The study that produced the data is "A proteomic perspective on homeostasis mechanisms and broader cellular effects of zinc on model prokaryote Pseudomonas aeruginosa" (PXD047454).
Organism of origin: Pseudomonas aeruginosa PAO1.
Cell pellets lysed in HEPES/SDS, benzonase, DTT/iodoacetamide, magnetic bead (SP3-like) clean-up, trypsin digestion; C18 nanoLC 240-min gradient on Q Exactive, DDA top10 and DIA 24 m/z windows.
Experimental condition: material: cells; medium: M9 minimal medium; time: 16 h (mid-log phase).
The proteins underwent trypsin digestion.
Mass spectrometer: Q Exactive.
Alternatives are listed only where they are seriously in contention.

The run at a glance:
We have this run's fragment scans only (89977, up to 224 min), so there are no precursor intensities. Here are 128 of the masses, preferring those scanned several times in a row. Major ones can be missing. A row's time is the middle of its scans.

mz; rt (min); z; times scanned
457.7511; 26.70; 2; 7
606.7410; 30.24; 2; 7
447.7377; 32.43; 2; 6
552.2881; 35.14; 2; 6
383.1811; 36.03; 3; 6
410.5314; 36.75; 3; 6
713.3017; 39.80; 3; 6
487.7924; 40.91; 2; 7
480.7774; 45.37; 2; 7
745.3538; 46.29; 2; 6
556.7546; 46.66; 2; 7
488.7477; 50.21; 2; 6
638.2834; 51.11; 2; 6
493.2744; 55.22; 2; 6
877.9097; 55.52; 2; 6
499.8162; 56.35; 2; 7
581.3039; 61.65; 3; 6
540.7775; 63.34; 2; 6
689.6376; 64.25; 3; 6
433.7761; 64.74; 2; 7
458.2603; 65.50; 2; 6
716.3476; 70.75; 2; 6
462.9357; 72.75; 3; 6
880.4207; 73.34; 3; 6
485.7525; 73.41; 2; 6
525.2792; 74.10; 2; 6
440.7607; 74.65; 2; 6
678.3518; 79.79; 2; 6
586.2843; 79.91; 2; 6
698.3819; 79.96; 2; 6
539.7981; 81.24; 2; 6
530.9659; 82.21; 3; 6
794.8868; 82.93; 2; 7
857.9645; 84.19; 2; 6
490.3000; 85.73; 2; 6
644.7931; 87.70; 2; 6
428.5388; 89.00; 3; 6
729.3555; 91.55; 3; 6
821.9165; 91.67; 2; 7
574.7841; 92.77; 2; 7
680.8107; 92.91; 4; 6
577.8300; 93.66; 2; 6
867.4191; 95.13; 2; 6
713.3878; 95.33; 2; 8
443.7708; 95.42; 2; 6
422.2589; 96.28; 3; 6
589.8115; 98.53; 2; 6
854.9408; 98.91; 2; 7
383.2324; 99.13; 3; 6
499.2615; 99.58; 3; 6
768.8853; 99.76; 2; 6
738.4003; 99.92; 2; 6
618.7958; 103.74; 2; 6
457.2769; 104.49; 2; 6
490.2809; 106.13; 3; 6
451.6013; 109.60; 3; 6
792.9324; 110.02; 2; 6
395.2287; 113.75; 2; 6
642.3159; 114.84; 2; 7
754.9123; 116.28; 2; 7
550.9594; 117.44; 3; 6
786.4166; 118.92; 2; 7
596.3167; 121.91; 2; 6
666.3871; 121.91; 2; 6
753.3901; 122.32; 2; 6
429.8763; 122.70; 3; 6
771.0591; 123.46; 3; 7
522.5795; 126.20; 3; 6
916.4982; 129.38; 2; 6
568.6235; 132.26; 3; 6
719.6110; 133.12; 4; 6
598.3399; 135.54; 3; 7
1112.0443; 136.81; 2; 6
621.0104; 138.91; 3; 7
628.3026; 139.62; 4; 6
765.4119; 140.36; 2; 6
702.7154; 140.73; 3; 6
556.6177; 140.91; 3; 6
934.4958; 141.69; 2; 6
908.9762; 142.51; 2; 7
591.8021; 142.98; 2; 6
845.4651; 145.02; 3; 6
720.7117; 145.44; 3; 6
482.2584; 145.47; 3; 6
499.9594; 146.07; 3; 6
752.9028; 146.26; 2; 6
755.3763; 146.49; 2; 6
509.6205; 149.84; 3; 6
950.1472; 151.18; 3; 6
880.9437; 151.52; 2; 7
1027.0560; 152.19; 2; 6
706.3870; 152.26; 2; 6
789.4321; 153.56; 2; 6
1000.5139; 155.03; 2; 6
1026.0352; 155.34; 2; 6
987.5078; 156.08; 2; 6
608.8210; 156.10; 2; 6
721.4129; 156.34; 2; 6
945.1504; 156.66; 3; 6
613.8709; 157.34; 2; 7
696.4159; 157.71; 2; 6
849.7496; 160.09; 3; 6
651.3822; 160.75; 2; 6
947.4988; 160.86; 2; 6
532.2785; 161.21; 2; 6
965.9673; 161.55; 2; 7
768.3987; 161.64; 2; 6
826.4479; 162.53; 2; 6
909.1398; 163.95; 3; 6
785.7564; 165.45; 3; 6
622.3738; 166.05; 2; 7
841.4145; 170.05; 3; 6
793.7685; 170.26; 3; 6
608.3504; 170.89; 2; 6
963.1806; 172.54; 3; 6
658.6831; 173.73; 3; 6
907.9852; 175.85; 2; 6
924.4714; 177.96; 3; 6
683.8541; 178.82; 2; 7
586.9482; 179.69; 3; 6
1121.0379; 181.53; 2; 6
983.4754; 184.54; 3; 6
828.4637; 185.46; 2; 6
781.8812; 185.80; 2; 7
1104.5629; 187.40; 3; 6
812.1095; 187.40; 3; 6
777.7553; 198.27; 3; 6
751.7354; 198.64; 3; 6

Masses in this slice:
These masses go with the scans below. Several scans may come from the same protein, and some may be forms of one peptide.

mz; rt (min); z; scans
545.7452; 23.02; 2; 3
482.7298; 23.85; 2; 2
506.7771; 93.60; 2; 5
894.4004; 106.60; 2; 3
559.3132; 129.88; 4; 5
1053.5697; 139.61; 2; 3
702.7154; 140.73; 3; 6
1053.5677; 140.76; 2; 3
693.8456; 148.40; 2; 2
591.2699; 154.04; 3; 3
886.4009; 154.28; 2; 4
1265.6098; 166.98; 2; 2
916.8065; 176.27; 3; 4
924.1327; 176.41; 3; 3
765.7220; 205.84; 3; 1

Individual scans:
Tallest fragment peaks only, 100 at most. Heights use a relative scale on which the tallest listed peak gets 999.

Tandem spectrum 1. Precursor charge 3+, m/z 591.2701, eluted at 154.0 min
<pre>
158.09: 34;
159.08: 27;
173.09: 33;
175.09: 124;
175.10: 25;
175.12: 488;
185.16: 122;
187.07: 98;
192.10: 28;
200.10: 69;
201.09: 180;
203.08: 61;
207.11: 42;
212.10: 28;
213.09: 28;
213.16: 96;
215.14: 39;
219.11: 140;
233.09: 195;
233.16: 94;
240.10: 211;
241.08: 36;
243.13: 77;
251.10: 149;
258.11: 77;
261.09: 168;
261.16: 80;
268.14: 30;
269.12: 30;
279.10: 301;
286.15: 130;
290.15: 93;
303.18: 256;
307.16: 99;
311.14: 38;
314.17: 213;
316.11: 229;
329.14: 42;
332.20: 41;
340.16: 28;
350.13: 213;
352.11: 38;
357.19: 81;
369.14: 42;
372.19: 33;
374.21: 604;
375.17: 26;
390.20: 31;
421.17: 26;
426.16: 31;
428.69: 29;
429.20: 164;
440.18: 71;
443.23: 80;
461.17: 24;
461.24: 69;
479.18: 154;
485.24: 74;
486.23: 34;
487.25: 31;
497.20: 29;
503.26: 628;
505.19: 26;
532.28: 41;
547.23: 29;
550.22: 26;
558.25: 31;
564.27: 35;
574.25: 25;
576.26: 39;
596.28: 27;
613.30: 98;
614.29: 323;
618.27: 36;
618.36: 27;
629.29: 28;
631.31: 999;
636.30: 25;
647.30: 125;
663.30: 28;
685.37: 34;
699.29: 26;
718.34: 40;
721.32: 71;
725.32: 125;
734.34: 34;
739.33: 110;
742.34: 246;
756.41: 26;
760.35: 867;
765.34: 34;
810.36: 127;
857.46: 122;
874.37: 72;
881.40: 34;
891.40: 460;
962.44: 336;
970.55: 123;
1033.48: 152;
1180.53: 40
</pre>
Annotated peaks: y1+ (175.12), y2+ (303.18), y3+ (374.21), y4+ (503.26), y5+ (631.31), y6+ (760.35), y7+ (891.40), y8+ (962.44), y10+ (1180.53), b2+ (279.10), b3+ (350.13), b4+ (479.18), b6+ (739.33), b7+ (810.36), b8+ (881.40), y1-NH3+ (158.09), y2-NH3+ (286.15), y3-NH3+ (357.19), y4-H2O+ (485.24), y4-NH3+ (486.23), y5-H2O+ (613.30), y5-NH3+ (614.29), y5-H2O++ (307.16), y6-H2O+ (742.34), y7-NH3+ (874.37), b4-H2O+ (461.17), b5-H2O+ (574.25), b6-H2O+ (721.32), a2+ (251.10), internal DA-CO (159.08), internal AE-CO (173.09), internal AM-CO (175.09), internal DA (187.07), internal AQ (200.10), internal AE (201.09), internal AM (203.08), internal EL-CO (215.14), internal FA (219.11), internal ME-CO (233.09), internal LF-CO (233.16), internal EQ-H2O (240.10), internal EL (243.13), internal EQ (258.11), internal ME (261.09), internal LF (261.16), internal FAA (290.15), internal QEA-H2O (311.14), internal AEL (314.17), internal DAE (316.11), internal QEA (329.14), internal LFA (332.20), internal ELF-H2O (372.19), internal ELF (390.20), internal DAEL (429.20), internal AELF (461.24)
Interpretation: YDAELFAAMEQEAQR
Confidence: secure, 99%
Could also be: none in contention
Source protein: Serine hydroxymethyltransferase 3 (glyA3, Q9HVI7)

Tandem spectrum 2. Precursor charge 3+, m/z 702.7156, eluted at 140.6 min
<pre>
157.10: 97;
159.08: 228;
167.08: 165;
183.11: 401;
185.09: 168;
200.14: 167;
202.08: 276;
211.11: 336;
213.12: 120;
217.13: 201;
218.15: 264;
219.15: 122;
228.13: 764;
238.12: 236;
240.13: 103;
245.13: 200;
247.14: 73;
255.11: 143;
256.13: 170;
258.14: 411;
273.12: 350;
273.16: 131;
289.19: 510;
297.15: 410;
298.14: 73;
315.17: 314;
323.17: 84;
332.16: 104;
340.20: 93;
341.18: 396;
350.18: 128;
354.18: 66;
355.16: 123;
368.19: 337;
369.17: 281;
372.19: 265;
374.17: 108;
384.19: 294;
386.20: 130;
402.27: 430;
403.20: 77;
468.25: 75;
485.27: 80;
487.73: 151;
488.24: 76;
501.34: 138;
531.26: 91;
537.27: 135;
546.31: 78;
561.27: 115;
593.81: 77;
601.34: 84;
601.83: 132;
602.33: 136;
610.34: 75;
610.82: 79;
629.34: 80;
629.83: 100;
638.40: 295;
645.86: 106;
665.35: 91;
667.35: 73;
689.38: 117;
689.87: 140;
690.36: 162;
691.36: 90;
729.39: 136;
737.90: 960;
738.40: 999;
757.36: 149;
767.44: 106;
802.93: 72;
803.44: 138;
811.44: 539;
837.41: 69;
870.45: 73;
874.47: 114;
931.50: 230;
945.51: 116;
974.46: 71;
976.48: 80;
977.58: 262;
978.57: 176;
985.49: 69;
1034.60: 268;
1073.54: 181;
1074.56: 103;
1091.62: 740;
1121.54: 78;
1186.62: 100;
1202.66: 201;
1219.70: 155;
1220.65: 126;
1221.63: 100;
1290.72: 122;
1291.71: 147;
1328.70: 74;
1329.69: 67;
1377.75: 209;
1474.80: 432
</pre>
Annotated peaks: y2+ (218.15), y3+ (289.19), y4+ (402.27), y5+ (501.34), y6+ (638.40), y7+ (767.44), y9+ (977.58), y10+ (1034.60), y11+ (1091.62), y11++ (546.31), y12++ (610.34), y13+ (1290.72), y13++ (645.86), y14+ (1377.75), y14++ (689.38), y15+ (1474.80), y15++ (737.90), y16++ (811.44), b2+ (228.13), b3+ (315.17), b4+ (386.20), b5+ (485.27), b7+ (729.39), y12-NH3+ (1202.66), y12-H2O++ (601.34), y12-NH3++ (601.83), y19-NH3++ (931.50), b2-NH3+ (211.11), b3-H2O+ (297.15), b3-NH3+ (298.14), b4-H2O+ (368.19), b4-NH3+ (369.17), b5-NH3+ (468.25), a2+ (200.14), internal PS-CO (157.10), internal SA (159.08), internal PS-H2O (167.08), internal PS (185.09), internal NS (202.08), internal FP-CO (217.13), internal VF-CO (219.15), internal PSA-H2O (238.12), internal SAV-H2O (240.13), internal FP (245.13), internal VF (247.14), internal NSA-H2O (255.11), internal PSA (256.13), internal SAV (258.14), internal NSA (273.12), internal FPS (332.16), internal NSAV (372.19), internal PSAQ (384.19), internal FPSA (403.20), y12-NH3++ iso1 (602.33), y15++ iso1 (738.40)
Interpretation: LNSAVFPSAQGGPLEHVIAAK
Confidence: secure, 99%
Could also be: none in contention
Source protein: Serine hydroxymethyltransferase 3 (glyA3, Q9HVI7)

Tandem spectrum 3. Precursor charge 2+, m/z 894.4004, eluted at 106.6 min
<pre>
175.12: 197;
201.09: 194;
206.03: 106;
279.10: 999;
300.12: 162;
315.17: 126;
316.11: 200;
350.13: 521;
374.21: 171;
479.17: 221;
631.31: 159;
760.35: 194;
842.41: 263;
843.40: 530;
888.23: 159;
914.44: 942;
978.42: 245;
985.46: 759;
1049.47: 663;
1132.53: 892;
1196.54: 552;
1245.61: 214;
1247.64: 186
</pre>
Against scan 1, this peptide measures about 16.00 Da heavier. Shared peaks include that scan's b2+, b3+, b4+, y1+, y3+, y5+ and y6+. Moved by the same mass: scan 1's y8+ to 978.42, y10+ to 1196.54.
Annotated peaks: y1+ (175.12), y3+ (374.21), y5+ (631.31), y6+ (760.35), y8+ (978.42), y9+ (1049.47), y10+ (1196.54), b2+ (279.10), b3+ (350.13), b4+ (479.17), y7-CH4SO+ (843.40), y9-CH4SO+ (985.46), y10-CH4SO+ (1132.53), internal AE (201.09), internal DAE (316.11)
Interpretation: YDAELFAAM(+15.99)EQEAQR
Confidence: secure, 99%
Could also be: none in contention
Source protein: Serine hydroxymethyltransferase 3 (glyA3, Q9HVI7)

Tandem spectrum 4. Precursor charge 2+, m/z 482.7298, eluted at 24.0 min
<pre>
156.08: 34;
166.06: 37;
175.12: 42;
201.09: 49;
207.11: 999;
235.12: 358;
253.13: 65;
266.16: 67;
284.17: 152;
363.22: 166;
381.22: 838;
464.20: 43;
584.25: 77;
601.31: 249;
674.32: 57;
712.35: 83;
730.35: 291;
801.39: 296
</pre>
Annotated peaks: y2+ (284.17), y3+ (381.22), y5+ (601.31), y6+ (730.35), y7+ (801.39), y2-H2O+ (266.16), y3-H2O+ (363.22), y6-H2O+ (712.35), a2+ (207.11), internal AE (201.09), internal PH (235.12)
Interpretation: YAEGYPHK
Confidence: secure, 99%
Could also be: none in contention
Source protein: Serine hydroxymethyltransferase 3 (glyA3, Q9HVI7)

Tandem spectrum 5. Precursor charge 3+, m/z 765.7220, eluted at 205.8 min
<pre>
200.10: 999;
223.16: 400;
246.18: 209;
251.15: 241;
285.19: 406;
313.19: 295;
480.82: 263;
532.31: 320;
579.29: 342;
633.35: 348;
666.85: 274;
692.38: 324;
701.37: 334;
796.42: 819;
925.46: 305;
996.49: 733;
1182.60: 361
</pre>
Annotated peaks: y2+ (246.18), y5+ (532.31), y6+ (633.35), y7+ (796.42), y8+ (925.46), y9+ (996.49), y11+ (1182.60), b3+ (200.10), b4+ (313.19), a4+ (285.19)
Interpretation: GAAIVAAMEEGLSVAEYTASQVK
Confidence: probable, 90%
Could also be: none in contention
Source protein: Crossover junction endodeoxyribonuclease RuvC (ruvC, Q51424)

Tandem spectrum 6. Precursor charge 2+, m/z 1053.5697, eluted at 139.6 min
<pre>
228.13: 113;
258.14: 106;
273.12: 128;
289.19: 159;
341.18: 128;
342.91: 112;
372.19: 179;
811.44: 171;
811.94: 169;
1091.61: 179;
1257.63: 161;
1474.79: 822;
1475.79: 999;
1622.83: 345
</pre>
Same neutral mass as scan 2, at another charge. Shared peaks include scan 2's b2+, y3+, y11+, y15+ and y16++.
Annotated peaks: y3+ (289.19), y11+ (1091.61), y15+ (1474.79), y16++ (811.44), b2+ (228.13), internal SAV (258.14), internal NSA (273.12), y15+ iso1 (1475.79)
Interpretation: LNSAVFPSAQGGPLEHVIAAK
Confidence: probable, 90%
Could also be: none in contention
Source protein: Serine hydroxymethyltransferase 3 (glyA3, Q9HVI7)

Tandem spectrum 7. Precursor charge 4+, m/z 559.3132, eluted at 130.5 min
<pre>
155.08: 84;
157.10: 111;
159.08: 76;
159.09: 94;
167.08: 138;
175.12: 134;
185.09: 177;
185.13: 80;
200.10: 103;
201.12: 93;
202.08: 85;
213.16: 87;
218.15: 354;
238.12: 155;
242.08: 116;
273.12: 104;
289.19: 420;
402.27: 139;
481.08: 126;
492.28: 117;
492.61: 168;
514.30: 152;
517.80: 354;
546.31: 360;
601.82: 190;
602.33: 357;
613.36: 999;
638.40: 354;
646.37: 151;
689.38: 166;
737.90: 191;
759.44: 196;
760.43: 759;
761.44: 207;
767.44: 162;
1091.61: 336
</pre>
Against scan 2, this peptide measures about 128.10 Da heavier. Shared peaks include that scan's y3+, y4+, y6+, y7+, y11+, y11++, y14++ and y15++. Shifted by that mass: that scan's b4+ to 514.30 (b5+ here), b5+ to 613.36 (b6+ here).
Annotated peaks: y2+ (218.15), y3+ (289.19), y4+ (402.27), y6+ (638.40), y7+ (767.44), y10++ (517.80), y11+ (1091.61), y11++ (546.31), y14++ (689.38), y15++ (737.90), y15+++ (492.28), b5+ (514.30), b6+ (613.36), b7+ (760.43), y2-NH3+ (201.12), y12-NH3++ (601.82), internal GP (155.08), internal PS-CO (157.10), internal SA (159.08), internal PS-H2O (167.08), internal PS (185.09), internal IA (185.13), internal AQ (200.10), internal NS (202.08), internal VI (213.16), internal NSA (273.12), y15+++ iso1 (492.61)
Interpretation: KLNSAVFPSAQGGPLEHVIAAK
Confidence: secure, 99%
Could also be: none in contention
Source protein: Serine hydroxymethyltransferase 3 (glyA3, Q9HVI7)

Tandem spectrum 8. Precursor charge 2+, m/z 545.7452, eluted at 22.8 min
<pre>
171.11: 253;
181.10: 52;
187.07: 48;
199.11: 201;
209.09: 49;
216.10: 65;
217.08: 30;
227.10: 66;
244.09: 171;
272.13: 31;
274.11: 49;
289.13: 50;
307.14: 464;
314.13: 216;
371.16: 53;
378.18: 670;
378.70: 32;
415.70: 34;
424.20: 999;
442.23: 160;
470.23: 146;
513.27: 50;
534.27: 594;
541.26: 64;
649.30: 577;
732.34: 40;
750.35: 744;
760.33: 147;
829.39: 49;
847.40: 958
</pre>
Annotated peaks: y2+ (307.14), y3+ (378.18), y5+ (534.27), y6+ (649.30), y7+ (750.35), y8+ (847.40), y8++ (424.20), b3+ (244.09), y2-H2O+ (289.13), y7-H2O+ (732.34), y8-H2O+ (829.39), a3+ (216.10), internal VA (171.11), internal PT-H2O (181.10), internal GE (187.07), internal PT (199.11), internal EP-H2O (209.09), internal TD (217.08), internal EP (227.10), internal DGV (272.13), internal TDG (274.11), internal PTD (314.13), internal PTDG (371.16), internal PTDGV (470.23)
Interpretation: GGEPTDGVAC(+57.02)K
Confidence: secure, 99%
Could also be: none in contention
Source protein: Membrane-bound lysozyme inhibitor of C-type lysozyme (mliC, Q9I574)

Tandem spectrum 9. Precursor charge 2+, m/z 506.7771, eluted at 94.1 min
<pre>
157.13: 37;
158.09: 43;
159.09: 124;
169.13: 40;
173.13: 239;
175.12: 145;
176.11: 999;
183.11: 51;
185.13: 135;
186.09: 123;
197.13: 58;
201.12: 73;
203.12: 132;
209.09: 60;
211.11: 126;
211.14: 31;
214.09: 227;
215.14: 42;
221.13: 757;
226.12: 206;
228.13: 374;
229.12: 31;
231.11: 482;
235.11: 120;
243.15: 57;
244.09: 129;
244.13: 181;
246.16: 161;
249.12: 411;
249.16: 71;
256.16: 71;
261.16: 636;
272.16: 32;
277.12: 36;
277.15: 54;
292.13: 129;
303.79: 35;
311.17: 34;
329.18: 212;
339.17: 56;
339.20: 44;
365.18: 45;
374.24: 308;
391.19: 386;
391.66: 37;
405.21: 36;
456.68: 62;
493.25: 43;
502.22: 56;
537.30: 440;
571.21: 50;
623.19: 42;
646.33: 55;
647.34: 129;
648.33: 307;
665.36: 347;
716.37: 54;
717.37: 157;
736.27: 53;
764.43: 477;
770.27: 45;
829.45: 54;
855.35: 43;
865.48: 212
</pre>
Annotated peaks: y2+ (261.16), y3+ (374.24), y4+ (537.30), y5+ (665.36), y6+ (764.43), y7+ (865.48), b2+ (249.12), y2-H2O+ (243.15), y2-NH3+ (244.13), y5-NH3+ (648.33), b2-H2O+ (231.11), a2+ (221.13), internal TV-CO (173.13), internal TV-H2O (183.11), internal TV (201.12), internal VQ (228.13), internal YL-CO (249.16), internal YL (277.15), internal QY (292.13), internal TVQ-H2O (311.17), internal TVQ (329.18), internal VQY (391.19), internal QYL (405.21)
Interpretation: FTVQYLNK
Confidence: secure, 99%
Could also be: none in contention
Source protein: Membrane-bound lysozyme inhibitor of C-type lysozyme (mliC, Q9I574)

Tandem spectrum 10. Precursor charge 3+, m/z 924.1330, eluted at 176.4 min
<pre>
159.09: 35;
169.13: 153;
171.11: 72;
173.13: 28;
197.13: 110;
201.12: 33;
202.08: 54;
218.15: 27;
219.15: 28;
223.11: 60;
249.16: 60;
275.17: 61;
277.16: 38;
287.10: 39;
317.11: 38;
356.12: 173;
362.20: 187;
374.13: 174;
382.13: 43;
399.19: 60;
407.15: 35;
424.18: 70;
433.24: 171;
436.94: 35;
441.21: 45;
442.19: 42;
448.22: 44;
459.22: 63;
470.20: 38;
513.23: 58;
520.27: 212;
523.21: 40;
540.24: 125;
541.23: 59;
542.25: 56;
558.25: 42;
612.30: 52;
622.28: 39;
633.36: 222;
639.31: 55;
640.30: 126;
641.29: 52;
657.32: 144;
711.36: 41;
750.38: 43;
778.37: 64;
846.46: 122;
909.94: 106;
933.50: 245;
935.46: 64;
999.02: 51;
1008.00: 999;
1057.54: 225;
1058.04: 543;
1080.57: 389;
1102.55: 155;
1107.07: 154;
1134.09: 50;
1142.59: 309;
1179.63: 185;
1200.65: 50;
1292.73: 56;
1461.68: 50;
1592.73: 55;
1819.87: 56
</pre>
Annotated peaks: y2+ (218.15), y3+ (275.17), y4+ (362.20), y5+ (433.24), y6+ (520.27), y7+ (633.36), y9+ (846.46), y10+ (933.50), y11+ (1080.57), y12+ (1179.63), y13+ (1292.73), y18++ (909.94), y20++ (1008.00), y21++ (1057.54), y22++ (1107.07), y23++ (1142.59), b3+ (287.10), b4+ (374.13), b6+ (558.25), b7+ (657.32), y2-NH3+ (201.12), y23-NH3++ (1134.09), b4-H2O+ (356.12), b6-H2O+ (540.24), b6-NH3+ (541.23), b7-H2O+ (639.31), b7-NH3+ (640.30), b18-H2O+ (1819.87), internal VP-CO (169.13), internal AV (171.11), internal VP (197.13), internal NS (202.08), internal DNS (317.11), internal VFSN (448.22), y21++ iso1 (1058.04)
Interpretation: GDNSLAVVPVSDNSTLVFSNVISASGAK with a sodium ion in place of a proton (+21.982 Da); the site is not settled
Confidence: probable, 90%
Could also be: none in contention
Source protein: Membrane-bound lysozyme inhibitor of C-type lysozyme (mliC, Q9I574)

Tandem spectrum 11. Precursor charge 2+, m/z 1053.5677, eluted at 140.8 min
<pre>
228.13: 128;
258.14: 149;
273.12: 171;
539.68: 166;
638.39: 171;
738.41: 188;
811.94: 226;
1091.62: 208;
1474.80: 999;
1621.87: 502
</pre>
Same precursor as scan 6. The peaks in common include that scan's b2+, y11+ and y15+.
Annotated peaks: y11+ (1091.62), y15+ (1474.80), y16+ (1621.87), b2+ (228.13), internal SAV (258.14), internal NSA (273.12)
Interpretation: LNSAVFPSAQGGPLEHVIAAK
Confidence: probable, 90%
Could also be: none in contention
Source protein: Serine hydroxymethyltransferase 3 (glyA3, Q9HVI7)

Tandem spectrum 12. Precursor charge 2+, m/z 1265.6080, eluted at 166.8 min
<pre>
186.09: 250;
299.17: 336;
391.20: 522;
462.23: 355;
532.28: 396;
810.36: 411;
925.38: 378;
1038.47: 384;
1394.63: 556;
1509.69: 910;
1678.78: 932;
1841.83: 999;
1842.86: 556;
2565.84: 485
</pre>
Annotated peaks: y4+ (532.28), y6+ (810.36), y7+ (925.38), y8+ (1038.47), y15+ (1678.78), y16+ (1841.83), b3+ (391.20), b4+ (462.23), internal NA (186.09), internal AVQ (299.17)
Interpretation: LYNAVQYGIDANGLIDYDEVER
Confidence: probable, 90%
Could also be: none in contention
Source protein: Serine hydroxymethyltransferase 3 (glyA3, Q9HVI7)

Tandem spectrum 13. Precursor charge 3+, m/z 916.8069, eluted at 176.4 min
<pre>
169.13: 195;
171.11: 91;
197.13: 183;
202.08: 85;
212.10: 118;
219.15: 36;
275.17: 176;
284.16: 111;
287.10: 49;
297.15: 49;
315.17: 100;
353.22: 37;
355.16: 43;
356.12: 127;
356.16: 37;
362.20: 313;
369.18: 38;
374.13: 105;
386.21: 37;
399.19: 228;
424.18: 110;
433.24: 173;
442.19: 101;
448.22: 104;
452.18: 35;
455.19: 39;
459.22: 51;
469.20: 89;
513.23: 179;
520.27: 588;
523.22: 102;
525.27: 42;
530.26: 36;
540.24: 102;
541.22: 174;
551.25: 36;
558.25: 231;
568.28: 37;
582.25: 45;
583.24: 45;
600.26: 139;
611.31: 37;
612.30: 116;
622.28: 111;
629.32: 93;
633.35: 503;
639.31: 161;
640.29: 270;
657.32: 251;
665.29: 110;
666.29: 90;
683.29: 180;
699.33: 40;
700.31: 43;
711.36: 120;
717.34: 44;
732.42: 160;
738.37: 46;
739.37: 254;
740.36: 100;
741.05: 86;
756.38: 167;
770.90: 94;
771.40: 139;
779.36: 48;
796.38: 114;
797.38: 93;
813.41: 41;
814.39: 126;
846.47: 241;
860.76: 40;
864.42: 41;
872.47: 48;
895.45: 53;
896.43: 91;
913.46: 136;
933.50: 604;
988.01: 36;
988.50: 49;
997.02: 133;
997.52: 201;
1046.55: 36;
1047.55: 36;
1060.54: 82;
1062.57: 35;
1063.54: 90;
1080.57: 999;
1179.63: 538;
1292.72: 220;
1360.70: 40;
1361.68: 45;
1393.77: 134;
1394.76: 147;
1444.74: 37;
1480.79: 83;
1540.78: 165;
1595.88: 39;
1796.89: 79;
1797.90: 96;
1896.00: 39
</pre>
Relative to scan 10, the neutral mass is about 21.98 Da lighter. Recurring here: that scan's y5+, y6+, y7+, y9+, y10+, y11+, y12+ and y13+. Shifted by that mass, divided by the ion's charge: that scan's y20++ to 997.02, y21++ to 1046.55.
Annotated peaks: y3+ (275.17), y4+ (362.20), y5+ (433.24), y6+ (520.27), y7+ (633.35), y8+ (732.42), y9+ (846.47), y10+ (933.50), y11+ (1080.57), y12+ (1179.63), y13+ (1292.72), y14+ (1393.77), y15+ (1480.79), y18+ (1796.89), y20++ (997.02), y21++ (1046.55), b3+ (287.10), b4+ (374.13), b6+ (558.25), b7+ (657.32), y11-H2O+ (1062.57), y11-NH3+ (1063.54), y20-H2O++ (988.01), y20-NH3++ (988.50), b4-H2O+ (356.12), b5-H2O+ (469.20), b6-H2O+ (540.24), b6-NH3+ (541.22), b7-H2O+ (639.31), b7-NH3+ (640.29), b8-H2O+ (738.37), b8-NH3+ (739.37), b18-H2O+ (1797.90), a6+ (530.26), a7+ (629.32), internal VP-CO (169.13), internal AV (171.11), internal VP (197.13), internal NS (202.08), internal PVS (284.16), internal NSL-H2O (297.15), internal NSL (315.17), internal PVSD (399.19), internal VFSN (448.22), internal PVSDN (513.23), internal PVSDNS (600.26), y20++ iso1 (997.52), y14+ iso1 (1394.76)
Interpretation: GDNSLAVVPVSDNSTLVFSNVISASGAK
Confidence: secure, 99%
Could also be: none in contention
Source protein: Membrane-bound lysozyme inhibitor of C-type lysozyme (mliC, Q9I574)

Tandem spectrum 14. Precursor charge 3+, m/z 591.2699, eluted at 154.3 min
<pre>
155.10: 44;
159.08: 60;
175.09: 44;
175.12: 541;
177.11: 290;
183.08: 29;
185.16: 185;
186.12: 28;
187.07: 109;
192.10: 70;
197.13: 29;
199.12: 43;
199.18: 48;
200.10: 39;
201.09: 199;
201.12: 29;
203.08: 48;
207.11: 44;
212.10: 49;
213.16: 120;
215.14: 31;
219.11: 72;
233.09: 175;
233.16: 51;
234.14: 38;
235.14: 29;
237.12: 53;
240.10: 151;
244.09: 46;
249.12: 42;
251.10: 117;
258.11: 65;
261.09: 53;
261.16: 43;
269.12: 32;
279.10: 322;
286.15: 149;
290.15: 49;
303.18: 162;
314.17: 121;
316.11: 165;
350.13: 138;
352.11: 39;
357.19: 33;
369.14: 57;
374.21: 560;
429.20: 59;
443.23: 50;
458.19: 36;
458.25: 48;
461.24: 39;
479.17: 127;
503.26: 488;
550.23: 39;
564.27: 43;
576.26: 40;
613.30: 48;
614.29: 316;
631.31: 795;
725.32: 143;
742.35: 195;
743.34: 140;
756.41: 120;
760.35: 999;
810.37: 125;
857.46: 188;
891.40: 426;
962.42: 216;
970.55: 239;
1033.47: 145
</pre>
Same precursor as scan 1 and at about the same time. Shared peaks include scan 1's y1+, y2+, y3+, y4+, y5+, y6+, y7+ and y8+.
Annotated peaks: y1+ (175.12), y2+ (303.18), y3+ (374.21), y4+ (503.26), y5+ (631.31), y6+ (760.35), y7+ (891.40), y8+ (962.42), y9+ (1033.47), b2+ (279.10), b3+ (350.13), b4+ (479.17), b7+ (810.37), y2-NH3+ (286.15), y3-NH3+ (357.19), y5-H2O+ (613.30), y5-NH3+ (614.29), y6-H2O+ (742.35), y6-NH3+ (743.34), b2-H2O+ (261.09), a2+ (251.10), internal DA-CO (159.08), internal AM-CO (175.09), internal AE-H2O (183.08), internal DA (187.07), internal AQ (200.10), internal AE (201.09), internal AM (203.08), internal FA (219.11), internal LF-CO (233.16), internal EQ-H2O (240.10), internal EQ (258.11), internal LF (261.16), internal FAA (290.15), internal AEL (314.17), internal DAE (316.11), internal DAEL (429.20), internal EQEA (458.19), internal AELF (461.24)
Interpretation: YDAELFAAMEQEAQR
Confidence: secure, 99%
Could also be: none in contention
Source protein: Serine hydroxymethyltransferase 3 (glyA3, Q9HVI7)

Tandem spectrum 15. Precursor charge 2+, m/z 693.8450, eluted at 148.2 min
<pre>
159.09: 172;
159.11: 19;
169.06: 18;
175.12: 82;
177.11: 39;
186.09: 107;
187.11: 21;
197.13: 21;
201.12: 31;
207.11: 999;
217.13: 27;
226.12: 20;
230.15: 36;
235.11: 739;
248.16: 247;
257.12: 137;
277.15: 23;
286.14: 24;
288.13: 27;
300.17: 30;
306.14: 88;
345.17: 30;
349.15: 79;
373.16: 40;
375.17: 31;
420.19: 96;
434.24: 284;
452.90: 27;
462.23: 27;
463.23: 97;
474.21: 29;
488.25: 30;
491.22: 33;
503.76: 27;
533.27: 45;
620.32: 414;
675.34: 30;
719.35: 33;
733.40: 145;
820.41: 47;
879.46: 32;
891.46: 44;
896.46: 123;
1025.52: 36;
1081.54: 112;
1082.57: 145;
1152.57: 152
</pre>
Annotated peaks: y2+ (248.16), y3+ (434.24), y4+ (620.32), y5+ (733.40), y6+ (896.46), y8+ (1081.54), y9+ (1152.57), b2+ (235.11), b3+ (306.14), b5+ (491.22), y2-H2O+ (230.15), y7-H2O++ (503.76), b3-H2O+ (288.13), a2+ (207.11), internal GQ (186.09), internal AGQ (257.12), internal YI (277.15), internal IW (300.17), internal WW-CO (345.17), internal GQY (349.15), internal WW (373.16), internal AGQY (420.19), internal GQYI (462.23), internal YIW (463.23), W immonium (159.09)
Interpretation: YAAGQYIWWTK
Confidence: secure, 99%
Could also be: none in contention
Source protein: Membrane-bound lysozyme inhibitor of C-type lysozyme (mliC, Q9I574)

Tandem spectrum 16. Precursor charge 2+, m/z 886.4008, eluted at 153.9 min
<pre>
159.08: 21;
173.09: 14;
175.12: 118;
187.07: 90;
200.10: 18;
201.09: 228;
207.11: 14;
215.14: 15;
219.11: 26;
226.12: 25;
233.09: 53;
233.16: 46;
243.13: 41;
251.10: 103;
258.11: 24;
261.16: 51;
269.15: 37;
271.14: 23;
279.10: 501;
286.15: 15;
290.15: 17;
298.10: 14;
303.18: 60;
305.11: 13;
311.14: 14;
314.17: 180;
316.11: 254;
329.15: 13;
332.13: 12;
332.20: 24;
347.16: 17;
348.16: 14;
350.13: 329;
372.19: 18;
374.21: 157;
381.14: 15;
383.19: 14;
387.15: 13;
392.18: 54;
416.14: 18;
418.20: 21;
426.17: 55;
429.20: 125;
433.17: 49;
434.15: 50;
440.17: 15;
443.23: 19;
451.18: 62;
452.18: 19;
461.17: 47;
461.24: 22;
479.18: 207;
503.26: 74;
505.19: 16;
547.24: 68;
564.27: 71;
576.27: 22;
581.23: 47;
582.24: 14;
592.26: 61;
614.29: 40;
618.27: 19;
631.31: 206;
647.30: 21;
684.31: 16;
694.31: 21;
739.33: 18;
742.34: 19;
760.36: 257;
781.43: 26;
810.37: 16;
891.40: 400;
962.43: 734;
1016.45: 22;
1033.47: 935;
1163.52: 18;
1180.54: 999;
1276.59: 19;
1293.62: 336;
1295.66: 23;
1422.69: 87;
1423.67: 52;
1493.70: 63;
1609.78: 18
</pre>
Same neutral mass as scan 14, in a different charge state and at about the same time. Recurring here: scan 14's y2+, y3+, y4+, y5+, y6+, y7+, y8+ and y9+.
Annotated peaks: y1+ (175.12), y2+ (303.18), y3+ (374.21), y4+ (503.26), y5+ (631.31), y6+ (760.36), y7+ (891.40), y8+ (962.43), y9+ (1033.47), y10+ (1180.54), y11+ (1293.62), y13+ (1493.70), b2+ (279.10), b3+ (350.13), b4+ (479.18), b5+ (592.26), b6+ (739.33), y2-NH3+ (286.15), y5-NH3+ (614.29), y9-NH3+ (1016.45), y11-NH3+ (1276.59), b3-H2O+ (332.13), b4-H2O+ (461.17), a2+ (251.10), a4+ (451.18), a5+ (564.27), internal DA-CO (159.08), internal AE-CO (173.09), internal DA (187.07), internal AQ (200.10), internal AE (201.09), internal EL-CO (215.14), internal FA (219.11), internal LF-CO (233.16), internal EL (243.13), internal EQ (258.11), internal LF (261.16), internal FAA (290.15), internal DAE-H2O (298.10), internal QEA-H2O (311.14), internal AEL (314.17), internal DAE (316.11), internal QEA (329.15), internal LFA (332.20), internal EQE (387.15), internal DAEL (429.20), internal AELF (461.24)
Interpretation: YDAELFAAMEQEAQR
Confidence: secure, 99%
Could also be: none in contention
Source protein: Serine hydroxymethyltransferase 3 (glyA3, Q9HVI7)

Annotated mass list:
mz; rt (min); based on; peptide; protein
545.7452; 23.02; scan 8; GGEPTDGVAC(+57.02)K; mliC
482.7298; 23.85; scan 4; YAEGYPHK; glyA3
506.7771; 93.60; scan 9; FTVQYLNK; mliC
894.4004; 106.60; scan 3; YDAELFAAM(+15.99)EQEAQR; glyA3
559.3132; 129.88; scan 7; KLNSAVFPSAQGGPLEHVIAAK; glyA3
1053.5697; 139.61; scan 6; LNSAVFPSAQGGPLEHVIAAK; glyA3
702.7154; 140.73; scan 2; LNSAVFPSAQGGPLEHVIAAK; glyA3
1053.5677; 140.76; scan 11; LNSAVFPSAQGGPLEHVIAAK; glyA3
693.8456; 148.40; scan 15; YAAGQYIWWTK; mliC
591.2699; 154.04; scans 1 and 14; YDAELFAAMEQEAQR; glyA3
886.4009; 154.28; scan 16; YDAELFAAMEQEAQR; glyA3
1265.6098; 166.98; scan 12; LYNAVQYGIDANGLIDYDEVER; glyA3
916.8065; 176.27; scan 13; GDNSLAVVPVSDNSTLVFSNVISASGAK; mliC
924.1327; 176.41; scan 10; GDNSLAVVPVSDNSTLVFSNVISASGAK, carrying a sodium ion in place of a proton (+21.982 Da) at an undetermined site; mliC
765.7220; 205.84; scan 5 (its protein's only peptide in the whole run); GAAIVAAMEEGLSVAEYTASQVK; ruvC (rests on one peptide)

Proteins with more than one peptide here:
- Scans 1, 2, 3, 4, 6, 7, 11, 12, 14 and 16: 5 peptides of Serine hydroxymethyltransferase 3 (glyA3, Q9HVI7). These scans cover residues 11-25, 55-62, 139-160 and 250-271 of its 417 residues.
- Scans 8, 9, 10, 13 and 15: 4 peptides of Membrane-bound lysozyme inhibitor of C-type lysozyme (mliC, Q9I574). These scans cover residues 57-103 and 115-125 of its 127 residues.